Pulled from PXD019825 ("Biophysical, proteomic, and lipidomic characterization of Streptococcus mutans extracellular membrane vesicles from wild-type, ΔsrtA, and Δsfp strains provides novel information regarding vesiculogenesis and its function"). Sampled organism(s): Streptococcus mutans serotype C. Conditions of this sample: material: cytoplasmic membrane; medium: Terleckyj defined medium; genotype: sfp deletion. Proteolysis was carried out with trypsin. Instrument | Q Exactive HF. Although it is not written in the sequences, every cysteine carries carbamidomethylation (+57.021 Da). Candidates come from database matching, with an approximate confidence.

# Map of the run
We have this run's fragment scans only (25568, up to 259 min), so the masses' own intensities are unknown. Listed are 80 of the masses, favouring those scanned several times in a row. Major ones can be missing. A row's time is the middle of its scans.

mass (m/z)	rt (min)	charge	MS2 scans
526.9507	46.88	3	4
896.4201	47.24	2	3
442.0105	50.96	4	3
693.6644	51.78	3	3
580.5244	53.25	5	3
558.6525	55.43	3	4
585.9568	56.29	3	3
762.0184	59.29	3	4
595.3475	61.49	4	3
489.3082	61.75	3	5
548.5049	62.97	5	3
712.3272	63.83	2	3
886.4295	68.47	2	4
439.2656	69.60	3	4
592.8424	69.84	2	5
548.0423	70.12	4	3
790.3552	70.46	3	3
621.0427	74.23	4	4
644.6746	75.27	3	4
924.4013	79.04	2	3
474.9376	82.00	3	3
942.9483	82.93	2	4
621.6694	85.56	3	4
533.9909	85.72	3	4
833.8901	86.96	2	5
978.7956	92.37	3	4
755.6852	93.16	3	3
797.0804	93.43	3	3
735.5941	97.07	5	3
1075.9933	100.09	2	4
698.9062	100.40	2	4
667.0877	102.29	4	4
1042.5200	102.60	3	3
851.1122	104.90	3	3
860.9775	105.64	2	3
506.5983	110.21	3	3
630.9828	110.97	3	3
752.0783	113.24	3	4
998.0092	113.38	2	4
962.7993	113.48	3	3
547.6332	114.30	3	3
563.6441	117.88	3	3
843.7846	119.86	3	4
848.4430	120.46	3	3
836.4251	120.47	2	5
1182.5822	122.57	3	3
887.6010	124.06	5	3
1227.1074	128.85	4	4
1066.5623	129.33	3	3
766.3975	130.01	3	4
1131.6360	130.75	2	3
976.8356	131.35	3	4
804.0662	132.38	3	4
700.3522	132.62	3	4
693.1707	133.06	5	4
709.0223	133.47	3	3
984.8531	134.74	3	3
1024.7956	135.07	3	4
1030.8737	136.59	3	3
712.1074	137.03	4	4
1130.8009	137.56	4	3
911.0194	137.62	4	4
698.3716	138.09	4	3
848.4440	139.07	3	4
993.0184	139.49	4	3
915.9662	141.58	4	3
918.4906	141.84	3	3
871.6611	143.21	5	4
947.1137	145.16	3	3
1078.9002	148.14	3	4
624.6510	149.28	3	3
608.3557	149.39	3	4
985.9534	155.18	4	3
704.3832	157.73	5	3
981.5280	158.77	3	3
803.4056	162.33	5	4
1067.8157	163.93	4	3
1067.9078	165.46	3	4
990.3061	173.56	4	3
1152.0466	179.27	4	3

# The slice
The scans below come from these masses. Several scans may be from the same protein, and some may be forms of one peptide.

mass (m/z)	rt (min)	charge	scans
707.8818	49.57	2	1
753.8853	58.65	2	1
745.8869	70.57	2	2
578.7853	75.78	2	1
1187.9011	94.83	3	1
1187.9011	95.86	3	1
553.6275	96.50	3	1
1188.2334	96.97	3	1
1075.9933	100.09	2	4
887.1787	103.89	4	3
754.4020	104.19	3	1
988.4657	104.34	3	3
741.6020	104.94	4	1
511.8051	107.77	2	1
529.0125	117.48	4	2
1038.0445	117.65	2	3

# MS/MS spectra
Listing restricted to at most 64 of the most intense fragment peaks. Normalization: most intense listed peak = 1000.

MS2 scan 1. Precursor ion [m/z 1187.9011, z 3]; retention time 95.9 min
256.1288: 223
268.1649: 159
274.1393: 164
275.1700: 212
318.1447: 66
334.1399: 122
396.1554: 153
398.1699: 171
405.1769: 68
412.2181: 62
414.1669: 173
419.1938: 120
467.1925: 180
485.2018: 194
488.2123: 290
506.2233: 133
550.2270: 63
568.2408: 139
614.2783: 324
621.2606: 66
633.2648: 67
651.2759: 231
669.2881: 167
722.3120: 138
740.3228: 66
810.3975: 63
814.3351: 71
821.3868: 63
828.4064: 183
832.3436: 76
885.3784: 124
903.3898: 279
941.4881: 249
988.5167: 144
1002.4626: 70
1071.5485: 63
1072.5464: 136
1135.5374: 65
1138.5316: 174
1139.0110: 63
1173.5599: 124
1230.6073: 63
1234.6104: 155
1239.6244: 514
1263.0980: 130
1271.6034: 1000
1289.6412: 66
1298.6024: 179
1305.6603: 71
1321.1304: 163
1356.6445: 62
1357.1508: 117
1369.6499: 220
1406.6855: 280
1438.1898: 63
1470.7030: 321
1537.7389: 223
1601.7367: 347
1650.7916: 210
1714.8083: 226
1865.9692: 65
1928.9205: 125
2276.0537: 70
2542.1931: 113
Candidate peptides:
- TATYSYYAVPVAGSSDTLLMTAYM[Oxidation]TNRNEVAGK (good, 90%)
Peaks accounted for:
256.1288: 223 = b3-H2O
268.1649: 159 = internal AVP
274.1393: 164 = b3
275.1700: 212 = y3
318.1447: 66 = unknown
334.1399: 122 = unknown
396.1554: 153 = unknown
398.1699: 171 = internal YYA
405.1769: 68 = unknown
412.2181: 62 = internal PVAGS
414.1669: 173 = unknown
419.1938: 120 = b4-H2O
467.1925: 180 = internal MTAY
485.2018: 194 = internal SYYA
488.2123: 290 = unknown
506.2233: 133 = b5-H2O
550.2270: 63 = unknown
568.2408: 139 = unknown
614.2783: 324 = unknown
621.2606: 66 = unknown
633.2648: 67 = unknown
651.2759: 231 = unknown
669.2881: 167 = b6-H2O
722.3120: 138 = unknown
740.3228: 66 = unknown
810.3975: 63 = unknown
814.3351: 71 = unknown
821.3868: 63 = unknown
828.4064: 183 = unknown
832.3436: 76 = b7-H2O
885.3784: 124 = unknown
903.3898: 279 = b8-H2O
941.4881: 249 = unknown
988.5167: 144 = y9
1002.4626: 70 = b9-H2O
1071.5485: 63 = y10-CH4SO
1072.5464: 136 = unknown
1135.5374: 65 = y10
1138.5316: 174 = unknown
1139.0110: 63 = unknown
1173.5599: 124 = y22++
1230.6073: 63 = unknown
1234.6104: 155 = y11-CH4SO
1239.6244: 514 = unknown
1263.0980: 130 = y24-NH3++
1271.6034: 1000 = y24++
1289.6412: 66 = unknown
1298.6024: 179 = y11
1305.6603: 71 = unknown
1321.1304: 163 = y25++
1356.6445: 62 = y26++
1357.1508: 117 = y26++ M+1
1369.6499: 220 = y12
1406.6855: 280 = y13-CH4SO
1438.1898: 63 = y27++
1470.7030: 321 = y13
1537.7389: 223 = y14-CH4SO
1601.7367: 347 = y14
1650.7916: 210 = unknown
1714.8083: 226 = y15
1865.9692: 65 = unknown
1928.9205: 125 = y17
2276.0537: 70 = unknown
2542.1931: 113 = y24

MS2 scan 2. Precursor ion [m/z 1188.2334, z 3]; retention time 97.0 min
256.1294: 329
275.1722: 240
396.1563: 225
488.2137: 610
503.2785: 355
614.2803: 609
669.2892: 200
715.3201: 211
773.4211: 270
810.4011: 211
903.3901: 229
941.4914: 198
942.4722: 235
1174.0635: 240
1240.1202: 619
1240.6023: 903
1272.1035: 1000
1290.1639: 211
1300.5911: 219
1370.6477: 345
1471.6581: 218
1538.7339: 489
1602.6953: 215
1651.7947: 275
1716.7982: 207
Against scan 1, this peptide measures about 1.00 Da heavier. The peaks in common include that scan's y3. Shifted by that mass, divided by the ion's charge: that scan's y12 to 1370.6477, y22++ to 1174.0635, y24++ to 1272.1035.
Candidate peptides:
- TATYSYYAVPVAGSSDTLLMTAYM[Oxidation]TN[Deamidated]RNEVAGK (fair, 80%)
- TATYSYYAVPVAGSSDTLLMTAYM[Oxidation]TNRN[Deamidated]EVAGK (speculative, 5%)
The fragments leave the site open.
Fragments explained for the first candidate:
256.1294: 329 = b3-H2O
275.1722: 240 = y3
396.1563: 225 = unknown
488.2137: 610 = unknown
503.2785: 355 = y5
614.2803: 609 = unknown
669.2892: 200 = b6-H2O
715.3201: 211 = unknown
773.4211: 270 = y7
810.4011: 211 = unknown
903.3901: 229 = b8-H2O
941.4914: 198 = unknown
942.4722: 235 = unknown
1174.0635: 240 = y22++
1240.1202: 619 = unknown
1240.6023: 903 = unknown
1272.1035: 1000 = y24++
1290.1639: 211 = unknown
1300.5911: 219 = unknown
1370.6477: 345 = y12
1471.6581: 218 = y13
1538.7339: 489 = unknown
1602.6953: 215 = y14
1651.7947: 275 = y15-CH4SO
1716.7982: 207 = b17-H2O

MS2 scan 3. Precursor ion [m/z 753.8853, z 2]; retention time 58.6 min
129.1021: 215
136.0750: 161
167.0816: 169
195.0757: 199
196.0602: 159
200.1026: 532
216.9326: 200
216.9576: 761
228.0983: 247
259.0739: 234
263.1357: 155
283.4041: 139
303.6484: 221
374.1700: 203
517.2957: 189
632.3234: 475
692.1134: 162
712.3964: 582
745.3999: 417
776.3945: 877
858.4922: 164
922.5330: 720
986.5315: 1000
Candidate peptides:
- SSAQFPLPM[Oxidation]VNTAK (tentative, 60%)
Peaks accounted for:
129.1021: 215 = y1-H2O
136.0750: 161 = unknown
167.0816: 169 = unknown
195.0757: 199 = unknown
196.0602: 159 = unknown
200.1026: 532 = unknown
216.9326: 200 = unknown
216.9576: 761 = unknown
228.0983: 247 = b3-H2O
259.0739: 234 = unknown
263.1357: 155 = unknown
283.4041: 139 = unknown
303.6484: 221 = unknown
374.1700: 203 = b4
517.2957: 189 = unknown
632.3234: 475 = unknown
692.1134: 162 = unknown
712.3964: 582 = y7-CH4SO
745.3999: 417 = unknown
776.3945: 877 = y7
858.4922: 164 = unknown
922.5330: 720 = y9-CH4SO
986.5315: 1000 = y9

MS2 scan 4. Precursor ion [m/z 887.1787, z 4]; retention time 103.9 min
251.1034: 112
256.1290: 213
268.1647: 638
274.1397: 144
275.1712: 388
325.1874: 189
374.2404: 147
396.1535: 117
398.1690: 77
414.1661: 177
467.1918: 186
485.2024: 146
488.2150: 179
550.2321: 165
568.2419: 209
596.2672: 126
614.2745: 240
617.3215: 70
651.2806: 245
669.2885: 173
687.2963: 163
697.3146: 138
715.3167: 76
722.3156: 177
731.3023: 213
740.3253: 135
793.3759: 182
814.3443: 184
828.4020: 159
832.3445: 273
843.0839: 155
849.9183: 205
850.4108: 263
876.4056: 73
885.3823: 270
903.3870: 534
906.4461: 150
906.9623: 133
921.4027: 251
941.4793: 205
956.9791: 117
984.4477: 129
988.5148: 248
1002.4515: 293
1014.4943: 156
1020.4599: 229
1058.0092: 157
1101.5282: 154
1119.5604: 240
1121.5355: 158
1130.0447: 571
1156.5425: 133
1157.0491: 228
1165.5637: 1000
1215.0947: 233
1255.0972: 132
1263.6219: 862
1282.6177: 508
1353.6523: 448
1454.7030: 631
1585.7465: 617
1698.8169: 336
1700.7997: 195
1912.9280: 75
Compared with scan 1, the neutral mass is about 16.00 Da lighter. Shared peaks include scan 1's b3, y3 and y9. Moved by the same mass: scan 1's y10 to 1119.5604, y11 to 1282.6177, y12 to 1353.6523, y13 to 1454.7030, y14 to 1585.7465.
Candidate peptides:
- TATYSYYAVPVAGSSDTLLMTAYMTNRNEVAGK (firm, 99%)
Peaks accounted for:
251.1034: 112 = internal YS
256.1290: 213 = b3-H2O
268.1647: 638 = internal AVP
274.1397: 144 = b3
275.1712: 388 = y3
325.1874: 189 = internal PVAG
374.2404: 147 = y4
396.1535: 117 = internal YSY-H2O
398.1690: 77 = internal YYA
414.1661: 177 = internal YSY
467.1918: 186 = internal MTAY
485.2024: 146 = internal SYYA
488.2150: 179 = unknown
550.2321: 165 = unknown
568.2419: 209 = unknown
596.2672: 126 = unknown
614.2745: 240 = unknown
617.3215: 70 = y6
651.2806: 245 = unknown
669.2885: 173 = b6-H2O
687.2963: 163 = b6
697.3146: 138 = unknown
715.3167: 76 = unknown
722.3156: 177 = unknown
731.3023: 213 = unknown
740.3253: 135 = unknown
793.3759: 182 = y14++
814.3443: 184 = unknown
828.4020: 159 = unknown
832.3445: 273 = b7-H2O
843.0839: 155 = unknown
849.9183: 205 = y15++
850.4108: 263 = unknown
876.4056: 73 = unknown
885.3823: 270 = unknown
903.3870: 534 = b8-H2O
906.4461: 150 = y16++
906.9623: 133 = unknown
921.4027: 251 = b8
941.4793: 205 = unknown
956.9791: 117 = y17++
984.4477: 129 = unknown
988.5148: 248 = y9
1002.4515: 293 = b9-H2O
1014.4943: 156 = y18++
1020.4599: 229 = b9
1058.0092: 157 = y19++
1101.5282: 154 = y20++
1119.5604: 240 = y10
1121.5355: 158 = y21-NH3++
1130.0447: 571 = y21++
1156.5425: 133 = y22-H2O++
1157.0491: 228 = y22-NH3++
1165.5637: 1000 = y22++
1215.0947: 233 = y23++
1255.0972: 132 = y24-NH3++
1263.6219: 862 = y24++
1282.6177: 508 = y11
1353.6523: 448 = y12
1454.7030: 631 = y13
1585.7465: 617 = y14
1698.8169: 336 = y15
1700.7997: 195 = unknown
1912.9280: 75 = y17

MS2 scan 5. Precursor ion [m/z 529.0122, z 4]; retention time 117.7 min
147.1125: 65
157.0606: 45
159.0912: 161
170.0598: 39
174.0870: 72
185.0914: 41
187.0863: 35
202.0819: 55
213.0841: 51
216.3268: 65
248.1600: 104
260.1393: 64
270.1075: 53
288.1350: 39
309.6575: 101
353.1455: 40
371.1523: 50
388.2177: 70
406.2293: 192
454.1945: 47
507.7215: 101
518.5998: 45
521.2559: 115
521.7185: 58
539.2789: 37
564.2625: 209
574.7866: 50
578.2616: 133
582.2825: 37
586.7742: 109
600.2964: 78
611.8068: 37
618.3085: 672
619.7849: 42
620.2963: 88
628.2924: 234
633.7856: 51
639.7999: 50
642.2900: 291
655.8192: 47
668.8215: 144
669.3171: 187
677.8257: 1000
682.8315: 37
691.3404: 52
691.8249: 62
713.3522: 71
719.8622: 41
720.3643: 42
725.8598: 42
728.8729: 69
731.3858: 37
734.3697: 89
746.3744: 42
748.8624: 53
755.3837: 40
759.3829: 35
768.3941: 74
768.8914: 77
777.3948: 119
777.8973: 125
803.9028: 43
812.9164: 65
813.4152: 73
Candidate peptides: not identified

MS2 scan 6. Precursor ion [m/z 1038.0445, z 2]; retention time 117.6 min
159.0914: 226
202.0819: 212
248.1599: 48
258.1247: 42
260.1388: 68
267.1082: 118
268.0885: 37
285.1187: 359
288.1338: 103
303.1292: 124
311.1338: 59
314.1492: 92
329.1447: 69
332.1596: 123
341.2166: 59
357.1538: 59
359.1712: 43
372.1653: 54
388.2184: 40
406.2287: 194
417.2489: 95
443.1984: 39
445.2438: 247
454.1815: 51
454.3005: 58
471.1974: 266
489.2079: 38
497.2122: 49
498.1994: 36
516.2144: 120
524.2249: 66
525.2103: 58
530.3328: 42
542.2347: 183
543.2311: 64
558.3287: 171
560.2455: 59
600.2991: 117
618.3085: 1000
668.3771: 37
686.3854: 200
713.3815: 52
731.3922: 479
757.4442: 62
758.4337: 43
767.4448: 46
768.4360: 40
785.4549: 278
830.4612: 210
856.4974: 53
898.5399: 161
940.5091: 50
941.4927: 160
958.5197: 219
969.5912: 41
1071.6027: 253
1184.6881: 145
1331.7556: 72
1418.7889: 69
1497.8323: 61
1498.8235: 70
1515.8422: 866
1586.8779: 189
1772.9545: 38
Candidate peptides:
- NSTWAPSFLIQVLPDGTTK (firm, 99%)
Peaks accounted for:
159.0914: 226 = imm(W)
202.0819: 212 = b2
248.1599: 48 = y2
258.1247: 42 = internal WA
260.1388: 68 = internal TW-CO
267.1082: 118 = unknown
268.0885: 37 = unknown
285.1187: 359 = b3-H2O
288.1338: 103 = internal TW
303.1292: 124 = b3
311.1338: 59 = unknown
314.1492: 92 = internal PSF-H2O
329.1447: 69 = unknown
332.1596: 123 = internal PSF
341.2166: 59 = internal IQV
357.1538: 59 = unknown
359.1712: 43 = internal TWA
372.1653: 54 = unknown
388.2184: 40 = y4-H2O
406.2287: 194 = y4
417.2489: 95 = unknown
443.1984: 39 = unknown
445.2438: 247 = internal PSFL
454.1815: 51 = unknown
454.3005: 58 = internal LIQV
471.1974: 266 = b4-H2O
489.2079: 38 = b4
497.2122: 49 = unknown
498.1994: 36 = unknown
516.2144: 120 = unknown
524.2249: 66 = unknown
525.2103: 58 = unknown
530.3328: 42 = unknown
542.2347: 183 = b5-H2O
543.2311: 64 = unknown
558.3287: 171 = internal PSFLI
560.2455: 59 = b5
600.2991: 117 = y6-H2O
618.3085: 1000 = y6
668.3771: 37 = unknown
686.3854: 200 = internal PSFLIQ
713.3815: 52 = y7-H2O
731.3922: 479 = y7
757.4442: 62 = unknown
758.4337: 43 = unknown
767.4448: 46 = unknown
768.4360: 40 = unknown
785.4549: 278 = unknown
830.4612: 210 = y8
856.4974: 53 = unknown
898.5399: 161 = unknown
940.5091: 50 = y9-H2O
941.4927: 160 = y9-NH3
958.5197: 219 = y9
969.5912: 41 = unknown
1071.6027: 253 = y10
1184.6881: 145 = y11
1331.7556: 72 = y12
1418.7889: 69 = y13
1497.8323: 61 = y14-H2O
1498.8235: 70 = y14-NH3
1515.8422: 866 = y14
1586.8779: 189 = y15
1772.9545: 38 = y16

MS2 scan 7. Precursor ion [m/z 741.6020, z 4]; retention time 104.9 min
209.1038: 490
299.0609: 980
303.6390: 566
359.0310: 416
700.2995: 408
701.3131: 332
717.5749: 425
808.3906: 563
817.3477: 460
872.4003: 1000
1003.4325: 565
Compared with scan 1, the neutral mass is about 598.30 Da lighter. Shifted by that mass: scan 1's y11 to 700.2995 (y5 here), y13 to 872.4003 (y7 here), y14 to 1003.4325 (y8 here).
Candidate peptides:
- TATYSYYAVPVAGSSDTLLMTAYM[Oxidation]TNR (tentative, 60%)
Peaks accounted for:
209.1038: 490 = unknown
299.0609: 980 = unknown
303.6390: 566 = unknown
359.0310: 416 = unknown
700.2995: 408 = y5
701.3131: 332 = unknown
717.5749: 425 = unknown
808.3906: 563 = y7-CH4SO
817.3477: 460 = unknown
872.4003: 1000 = y7
1003.4325: 565 = y8

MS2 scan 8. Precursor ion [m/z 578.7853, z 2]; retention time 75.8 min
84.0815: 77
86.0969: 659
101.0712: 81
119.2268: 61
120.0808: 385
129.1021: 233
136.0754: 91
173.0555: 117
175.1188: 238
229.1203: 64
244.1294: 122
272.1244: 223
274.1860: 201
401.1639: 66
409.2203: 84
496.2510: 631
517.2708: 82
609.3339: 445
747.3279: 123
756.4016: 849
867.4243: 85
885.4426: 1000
Candidate peptides:
- DGVEFLSYAR (firm, 99%)
Peaks accounted for:
84.0815: 77 = unknown
86.0969: 659 = imm(L/I)
101.0712: 81 = unknown
119.2268: 61 = unknown
120.0808: 385 = imm(F)
129.1021: 233 = unknown
136.0754: 91 = imm(Y)
173.0555: 117 = b2
175.1188: 238 = y1
229.1203: 64 = internal VE
244.1294: 122 = a3
272.1244: 223 = b3
274.1860: 201 = unknown
401.1639: 66 = b4
409.2203: 84 = y3
496.2510: 631 = y4
517.2708: 82 = unknown
609.3339: 445 = y5
747.3279: 123 = unknown
756.4016: 849 = y6
867.4243: 85 = y7-H2O
885.4426: 1000 = y7

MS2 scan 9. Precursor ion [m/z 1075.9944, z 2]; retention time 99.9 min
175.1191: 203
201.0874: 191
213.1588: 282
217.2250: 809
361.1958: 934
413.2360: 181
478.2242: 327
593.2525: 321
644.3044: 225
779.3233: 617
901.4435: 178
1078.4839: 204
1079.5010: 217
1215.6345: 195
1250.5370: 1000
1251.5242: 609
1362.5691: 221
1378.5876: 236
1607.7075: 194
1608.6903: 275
Candidate peptides:
- VLAEMTQQGDWIWDESSR (firm, 99%)
Peaks accounted for:
175.1191: 203 = y1
201.0874: 191 = internal AE
213.1588: 282 = b2
217.2250: 809 = unknown
361.1958: 934 = unknown
413.2360: 181 = b4
478.2242: 327 = y4
593.2525: 321 = y5
644.3044: 225 = unknown
779.3233: 617 = y6
901.4435: 178 = b8
1078.4839: 204 = y8
1079.5010: 217 = unknown
1215.6345: 195 = unknown
1250.5370: 1000 = y10
1251.5242: 609 = unknown
1362.5691: 221 = unknown
1378.5876: 236 = y11
1607.7075: 194 = y13
1608.6903: 275 = unknown

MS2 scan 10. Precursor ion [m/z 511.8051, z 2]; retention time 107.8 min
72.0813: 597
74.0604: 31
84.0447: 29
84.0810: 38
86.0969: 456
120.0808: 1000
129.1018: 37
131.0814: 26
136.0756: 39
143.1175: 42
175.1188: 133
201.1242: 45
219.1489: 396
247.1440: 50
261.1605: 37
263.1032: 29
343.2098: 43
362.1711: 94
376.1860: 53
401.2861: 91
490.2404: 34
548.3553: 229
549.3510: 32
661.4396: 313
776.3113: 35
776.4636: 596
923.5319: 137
Candidate peptides:
- VFDLFLLR (firm, 99%)
Peaks accounted for:
72.0813: 597 = imm(V)
74.0604: 31 = unknown
84.0447: 29 = unknown
84.0810: 38 = unknown
86.0969: 456 = imm(L/I)
120.0808: 1000 = imm(F)
129.1018: 37 = unknown
131.0814: 26 = unknown
136.0756: 39 = unknown
143.1175: 42 = unknown
175.1188: 133 = y1
201.1242: 45 = unknown
219.1489: 396 = a2
247.1440: 50 = b2
261.1605: 37 = internal LF
263.1032: 29 = internal FD
343.2098: 43 = unknown
362.1711: 94 = b3
376.1860: 53 = internal FDL
401.2861: 91 = y3
490.2404: 34 = unknown
548.3553: 229 = y4
549.3510: 32 = unknown
661.4396: 313 = y5
776.3113: 35 = unknown
776.4636: 596 = y6
923.5319: 137 = y7

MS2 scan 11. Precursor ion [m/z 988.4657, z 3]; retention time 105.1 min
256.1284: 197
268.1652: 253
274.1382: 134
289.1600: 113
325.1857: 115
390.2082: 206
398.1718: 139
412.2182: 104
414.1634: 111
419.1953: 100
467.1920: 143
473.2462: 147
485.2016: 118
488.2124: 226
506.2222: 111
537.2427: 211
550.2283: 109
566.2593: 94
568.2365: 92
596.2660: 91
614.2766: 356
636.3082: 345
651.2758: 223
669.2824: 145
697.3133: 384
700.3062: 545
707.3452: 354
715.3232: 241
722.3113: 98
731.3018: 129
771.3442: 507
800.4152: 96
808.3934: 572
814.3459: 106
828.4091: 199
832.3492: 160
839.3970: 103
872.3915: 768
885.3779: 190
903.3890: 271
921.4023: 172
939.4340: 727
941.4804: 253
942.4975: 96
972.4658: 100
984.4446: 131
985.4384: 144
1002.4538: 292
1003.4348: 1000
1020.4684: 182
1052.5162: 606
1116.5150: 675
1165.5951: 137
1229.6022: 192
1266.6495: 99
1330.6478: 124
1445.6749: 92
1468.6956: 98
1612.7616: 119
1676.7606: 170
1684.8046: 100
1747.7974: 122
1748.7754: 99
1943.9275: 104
Relative to scan 1, the neutral mass is about 598.31 Da lighter. Shared peaks include that scan's b3. Moved by the same mass: scan 1's y9 to 390.2082 (y3 here), y10 to 537.2427 (y4 here), y11 to 700.3062 (y5 here), y12 to 771.3442 (y6 here), y13 to 872.3915 (y7 here).
Candidate peptides:
- TATYSYYAVPVAGSSDTLLMTAYM[Oxidation]TNR (firm, 99%)
Peaks accounted for:
256.1284: 197 = b3-H2O
268.1652: 253 = internal AVP
274.1382: 134 = b3
289.1600: 113 = y2
325.1857: 115 = internal PVAG
390.2082: 206 = y3
398.1718: 139 = internal YYA
412.2182: 104 = internal PVAGS
414.1634: 111 = internal YSY
419.1953: 100 = b4-H2O
467.1920: 143 = internal MTAY
473.2462: 147 = y4-CH4SO
485.2016: 118 = internal SYYA
488.2124: 226 = unknown
506.2222: 111 = b5-H2O
537.2427: 211 = y4
550.2283: 109 = unknown
566.2593: 94 = unknown
568.2365: 92 = unknown
596.2660: 91 = unknown
614.2766: 356 = unknown
636.3082: 345 = y5-CH4SO
651.2758: 223 = unknown
669.2824: 145 = b6-H2O
697.3133: 384 = unknown
700.3062: 545 = y5
707.3452: 354 = y6-CH4SO
715.3232: 241 = unknown
722.3113: 98 = unknown
731.3018: 129 = unknown
771.3442: 507 = y6
800.4152: 96 = unknown
808.3934: 572 = y7-CH4SO
814.3459: 106 = unknown
828.4091: 199 = unknown
832.3492: 160 = b7-H2O
839.3970: 103 = unknown
872.3915: 768 = y7
885.3779: 190 = unknown
903.3890: 271 = b8-H2O
921.4023: 172 = b8
939.4340: 727 = y8-CH4SO
941.4804: 253 = unknown
942.4975: 96 = unknown
972.4658: 100 = y18++
984.4446: 131 = unknown
985.4384: 144 = unknown
1002.4538: 292 = b9-H2O
1003.4348: 1000 = y8
1020.4684: 182 = b9
1052.5162: 606 = y9-CH4SO
1116.5150: 675 = y9
1165.5951: 137 = y10-CH4SO
1229.6022: 192 = y10
1266.6495: 99 = y11-CH4SO
1330.6478: 124 = y11
1445.6749: 92 = y12
1468.6956: 98 = unknown
1612.7616: 119 = y15-CH4SO
1676.7606: 170 = y15
1684.8046: 100 = unknown
1747.7974: 122 = y16
1748.7754: 99 = unknown
1943.9275: 104 = y18

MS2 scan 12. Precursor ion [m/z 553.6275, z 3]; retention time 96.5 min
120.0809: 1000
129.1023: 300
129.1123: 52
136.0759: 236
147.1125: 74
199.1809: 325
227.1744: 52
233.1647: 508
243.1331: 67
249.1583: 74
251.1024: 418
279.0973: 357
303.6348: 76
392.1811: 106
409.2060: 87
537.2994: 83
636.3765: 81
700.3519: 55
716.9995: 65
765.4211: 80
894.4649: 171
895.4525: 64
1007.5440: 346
Candidate peptides:
- FIDYLLEEVKFDK (firm, 99%)
Peaks accounted for:
120.0809: 1000 = imm(F)
129.1023: 300 = y1-H2O
129.1123: 52 = unknown
136.0759: 236 = imm(Y)
147.1125: 74 = y1
199.1809: 325 = internal LL-CO
227.1744: 52 = internal LL
233.1647: 508 = a2
243.1331: 67 = internal LE
249.1583: 74 = unknown
251.1024: 418 = internal DY-CO
279.0973: 357 = internal DY
303.6348: 76 = unknown
392.1811: 106 = y3-NH3
409.2060: 87 = y3
537.2994: 83 = y4
636.3765: 81 = y5
700.3519: 55 = unknown
716.9995: 65 = unknown
765.4211: 80 = b6
894.4649: 171 = b7
895.4525: 64 = unknown
1007.5440: 346 = y8

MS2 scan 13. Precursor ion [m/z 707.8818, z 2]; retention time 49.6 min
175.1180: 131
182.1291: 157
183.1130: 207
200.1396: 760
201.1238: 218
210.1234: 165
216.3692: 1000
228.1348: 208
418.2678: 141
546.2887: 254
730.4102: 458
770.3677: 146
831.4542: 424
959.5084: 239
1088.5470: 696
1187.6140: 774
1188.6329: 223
Candidate peptides:
- QVVEQTALLEER (firm, 99%)
Peaks accounted for:
175.1180: 131 = y1
182.1291: 157 = unknown
183.1130: 207 = unknown
200.1396: 760 = a2
201.1238: 218 = unknown
210.1234: 165 = b2-H2O
216.3692: 1000 = unknown
228.1348: 208 = b2
418.2678: 141 = unknown
546.2887: 254 = y4
730.4102: 458 = y6
770.3677: 146 = unknown
831.4542: 424 = y7
959.5084: 239 = y8
1088.5470: 696 = y9
1187.6140: 774 = y10
1188.6329: 223 = unknown

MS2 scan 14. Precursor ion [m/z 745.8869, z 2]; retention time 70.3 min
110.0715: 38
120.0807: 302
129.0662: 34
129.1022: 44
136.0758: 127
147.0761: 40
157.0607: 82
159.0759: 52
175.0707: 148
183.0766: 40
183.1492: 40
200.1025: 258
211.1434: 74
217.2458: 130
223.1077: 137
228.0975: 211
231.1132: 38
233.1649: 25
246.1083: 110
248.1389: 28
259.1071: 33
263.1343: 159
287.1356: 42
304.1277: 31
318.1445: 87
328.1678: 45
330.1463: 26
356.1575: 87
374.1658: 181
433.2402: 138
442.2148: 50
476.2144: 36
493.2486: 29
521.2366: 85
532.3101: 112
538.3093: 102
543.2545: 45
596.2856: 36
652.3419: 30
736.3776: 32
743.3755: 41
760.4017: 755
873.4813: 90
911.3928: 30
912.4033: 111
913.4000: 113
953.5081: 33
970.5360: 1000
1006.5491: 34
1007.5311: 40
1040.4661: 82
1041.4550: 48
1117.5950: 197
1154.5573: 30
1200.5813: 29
Candidate peptides:
- SSAQFPLPMVNTAK (firm, 99%)
Peaks accounted for:
110.0715: 38 = unknown
120.0807: 302 = imm(F)
129.0662: 34 = unknown
129.1022: 44 = y1-H2O
136.0758: 127 = unknown
147.0761: 40 = a2
157.0607: 82 = b2-H2O
159.0759: 52 = internal SA
175.0707: 148 = b2
183.0766: 40 = unknown
183.1492: 40 = internal PL-CO
200.1025: 258 = internal AQ
211.1434: 74 = internal PL
217.2458: 130 = unknown
223.1077: 137 = unknown
228.0975: 211 = b3-H2O
231.1132: 38 = unknown
233.1649: 25 = unknown
246.1083: 110 = b3
248.1389: 28 = unknown
259.1071: 33 = unknown
263.1343: 159 = unknown
287.1356: 42 = internal SAQ
304.1277: 31 = unknown
318.1445: 87 = unknown
328.1678: 45 = internal PMV
330.1463: 26 = unknown
356.1575: 87 = b4-H2O
374.1658: 181 = b4
433.2402: 138 = y4
442.2148: 50 = unknown
476.2144: 36 = unknown
493.2486: 29 = unknown
521.2366: 85 = b5
532.3101: 112 = y5
538.3093: 102 = unknown
543.2545: 45 = internal PMVNT
596.2856: 36 = unknown
652.3419: 30 = unknown
736.3776: 32 = unknown
743.3755: 41 = y7-NH3
760.4017: 755 = y7
873.4813: 90 = y8
911.3928: 30 = unknown
912.4033: 111 = unknown
913.4000: 113 = unknown
953.5081: 33 = y9-NH3
970.5360: 1000 = y9
1006.5491: 34 = unknown
1007.5311: 40 = unknown
1040.4661: 82 = unknown
1041.4550: 48 = unknown
1117.5950: 197 = y10
1154.5573: 30 = b11-H2O
1200.5813: 29 = unknown

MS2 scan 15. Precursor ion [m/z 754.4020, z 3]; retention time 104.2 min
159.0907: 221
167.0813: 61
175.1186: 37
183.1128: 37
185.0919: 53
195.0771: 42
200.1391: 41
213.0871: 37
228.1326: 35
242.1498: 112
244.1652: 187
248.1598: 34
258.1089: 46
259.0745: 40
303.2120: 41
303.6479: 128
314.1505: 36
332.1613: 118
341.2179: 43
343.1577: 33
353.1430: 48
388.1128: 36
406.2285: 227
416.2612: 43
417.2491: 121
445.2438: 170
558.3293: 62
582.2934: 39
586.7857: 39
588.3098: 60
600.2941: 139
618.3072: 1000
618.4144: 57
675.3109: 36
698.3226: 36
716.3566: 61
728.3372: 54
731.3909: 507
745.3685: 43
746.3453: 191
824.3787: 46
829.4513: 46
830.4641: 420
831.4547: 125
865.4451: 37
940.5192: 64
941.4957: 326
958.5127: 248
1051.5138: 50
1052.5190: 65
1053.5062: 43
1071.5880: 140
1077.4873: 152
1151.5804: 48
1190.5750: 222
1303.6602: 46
Against scan 6, the neutral mass is about 186.11 Da heavier. Recurring here: that scan's y2, y4, y6, y7, y8, y9 and y10. Shifted by that mass: scan 6's b4 to 675.3109 (b6 here), b5 to 746.3453 (b7 here).
Candidate peptides:
- GKN[Deamidated]STWAPSFLIQVLPDGTTK (good, 90%)
Peaks accounted for:
159.0907: 221 = imm(W)
167.0813: 61 = internal PS-H2O
175.1186: 37 = unknown
183.1128: 37 = unknown
185.0919: 53 = internal PS
195.0771: 42 = unknown
200.1391: 41 = internal QV-CO
213.0871: 37 = internal PD
228.1326: 35 = internal QV
242.1498: 112 = internal IQ
244.1652: 187 = unknown
248.1598: 34 = y2
258.1089: 46 = unknown
259.0745: 40 = unknown
303.2120: 41 = unknown
303.6479: 128 = unknown
314.1505: 36 = internal PSF-H2O
332.1613: 118 = internal PSF
341.2179: 43 = internal IQV
343.1577: 33 = unknown
353.1430: 48 = unknown
388.1128: 36 = unknown
406.2285: 227 = y4
416.2612: 43 = unknown
417.2491: 121 = unknown
445.2438: 170 = internal PSFL
558.3293: 62 = internal PSFLI
582.2934: 39 = unknown
586.7857: 39 = b11-H2O++
588.3098: 60 = unknown
600.2941: 139 = y6-H2O
618.3072: 1000 = y6
618.4144: 57 = unknown
675.3109: 36 = b6
698.3226: 36 = unknown
716.3566: 61 = b13++
728.3372: 54 = b7-H2O
731.3909: 507 = y7
745.3685: 43 = unknown
746.3453: 191 = b7
824.3787: 46 = unknown
829.4513: 46 = unknown
830.4641: 420 = y8
831.4547: 125 = unknown
865.4451: 37 = unknown
940.5192: 64 = y9-H2O
941.4957: 326 = y9-NH3
958.5127: 248 = y9
1051.5138: 50 = unknown
1052.5190: 65 = unknown
1053.5062: 43 = unknown
1071.5880: 140 = y10
1077.4873: 152 = b10
1151.5804: 48 = unknown
1190.5750: 222 = b11
1303.6602: 46 = b12

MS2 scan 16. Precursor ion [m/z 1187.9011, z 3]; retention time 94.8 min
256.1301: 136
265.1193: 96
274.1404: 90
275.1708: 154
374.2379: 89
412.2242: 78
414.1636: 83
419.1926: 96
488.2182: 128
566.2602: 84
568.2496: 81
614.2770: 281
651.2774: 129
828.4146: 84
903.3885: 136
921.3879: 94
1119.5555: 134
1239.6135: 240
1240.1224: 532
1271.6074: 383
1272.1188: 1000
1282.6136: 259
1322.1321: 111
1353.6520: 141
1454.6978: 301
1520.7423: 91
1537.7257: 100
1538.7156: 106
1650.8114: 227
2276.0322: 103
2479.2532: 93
The same precursor as scan 1. A modification may sit on another residue here, which would move the fragments between the two sites. The peaks in common include scan 1's b3, y3 and y24++.
Candidate peptides:
- TATYSYYAVPVAGSSDTLLM[Oxidation]TAYMTNRNEVAGK (good, 90%)
Peaks accounted for:
256.1301: 136 = b3-H2O
265.1193: 96 = unknown
274.1404: 90 = b3
275.1708: 154 = y3
374.2379: 89 = y4
412.2242: 78 = unknown
414.1636: 83 = internal YSY
419.1926: 96 = b4-H2O
488.2182: 128 = unknown
566.2602: 84 = unknown
568.2496: 81 = unknown
614.2770: 281 = unknown
651.2774: 129 = unknown
828.4146: 84 = unknown
903.3885: 136 = b8-H2O
921.3879: 94 = b8
1119.5555: 134 = y10
1239.6135: 240 = y24-CH4SO++
1240.1224: 532 = y24-CH4SO++ M+1
1271.6074: 383 = y24++
1272.1188: 1000 = y24++ M+1
1282.6136: 259 = y11
1322.1321: 111 = unknown
1353.6520: 141 = y12
1454.6978: 301 = y13
1520.7423: 91 = unknown
1537.7257: 100 = y14-CH4SO
1538.7156: 106 = unknown
1650.8114: 227 = y15-CH4SO
2276.0322: 103 = unknown
2479.2532: 93 = unknown

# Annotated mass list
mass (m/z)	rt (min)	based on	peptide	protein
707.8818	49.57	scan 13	QVVEQTALLEER	LysR family transcriptional regulator (A0AAX1K3G5)
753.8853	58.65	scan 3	SSAQFPLPM[Oxidation]VNTAK (uncertain)	DUF2079 domain-containing protein (Q8DRY1), if the peptide is right
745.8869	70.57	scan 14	SSAQFPLPMVNTAK	DUF2079 domain-containing protein (Q8DRY1)
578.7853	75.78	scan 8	DGVEFLSYAR	LysR family transcriptional regulator (A0AAX1K3G5)
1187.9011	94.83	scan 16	TATYSYYAVPVAGSSDTLLM[Oxidation]TAYMTNRNEVAGK	ftf
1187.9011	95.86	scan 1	TATYSYYAVPVAGSSDTLLMTAYM[Oxidation]TNRNEVAGK	ftf
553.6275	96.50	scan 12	FIDYLLEEVKFDK	LysR family transcriptional regulator (A0AAX1K3G5)
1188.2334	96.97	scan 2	TATYSYYAVPVAGSSDTLLMTAYM[Oxidation]TN[Deamidated]RNEVAGK (site uncertain)	ftf
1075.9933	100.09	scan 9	VLAEMTQQGDWIWDESSR	ftf
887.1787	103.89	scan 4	TATYSYYAVPVAGSSDTLLMTAYMTNRNEVAGK	ftf
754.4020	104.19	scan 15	GKN[Deamidated]STWAPSFLIQVLPDGTTK	ftf
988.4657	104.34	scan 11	TATYSYYAVPVAGSSDTLLMTAYM[Oxidation]TNR	ftf
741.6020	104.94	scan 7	TATYSYYAVPVAGSSDTLLMTAYM[Oxidation]TNR (uncertain)	ftf, if the peptide is right
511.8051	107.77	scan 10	VFDLFLLR	DUF2079 domain-containing protein (Q8DRY1)
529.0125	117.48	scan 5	unlabelled	-
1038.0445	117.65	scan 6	NSTWAPSFLIQVLPDGTTK	ftf

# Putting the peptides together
- Scans 1, 2, 4, 6, 9, 11, 15 and 16: 5 peptides of Levansucrase (ftf, P11701). These scans cover residues 572-643 of its 795 residues. Scan 7 may belong here too.
- Scans 8, 12 and 13: 3 peptides of LysR family transcriptional regulator (IGS65_002195, A0AAX1K3G5). These scans cover residues 60-81 and 290-302 of its 302 residues.
- Scans 10 and 14: 2 peptides of DUF2079 domain-containing protein (SMU_2075c, Q8DRY1). These scans cover residues 382-389 and 453-466 of its 523 residues. Scan 3 may belong here too.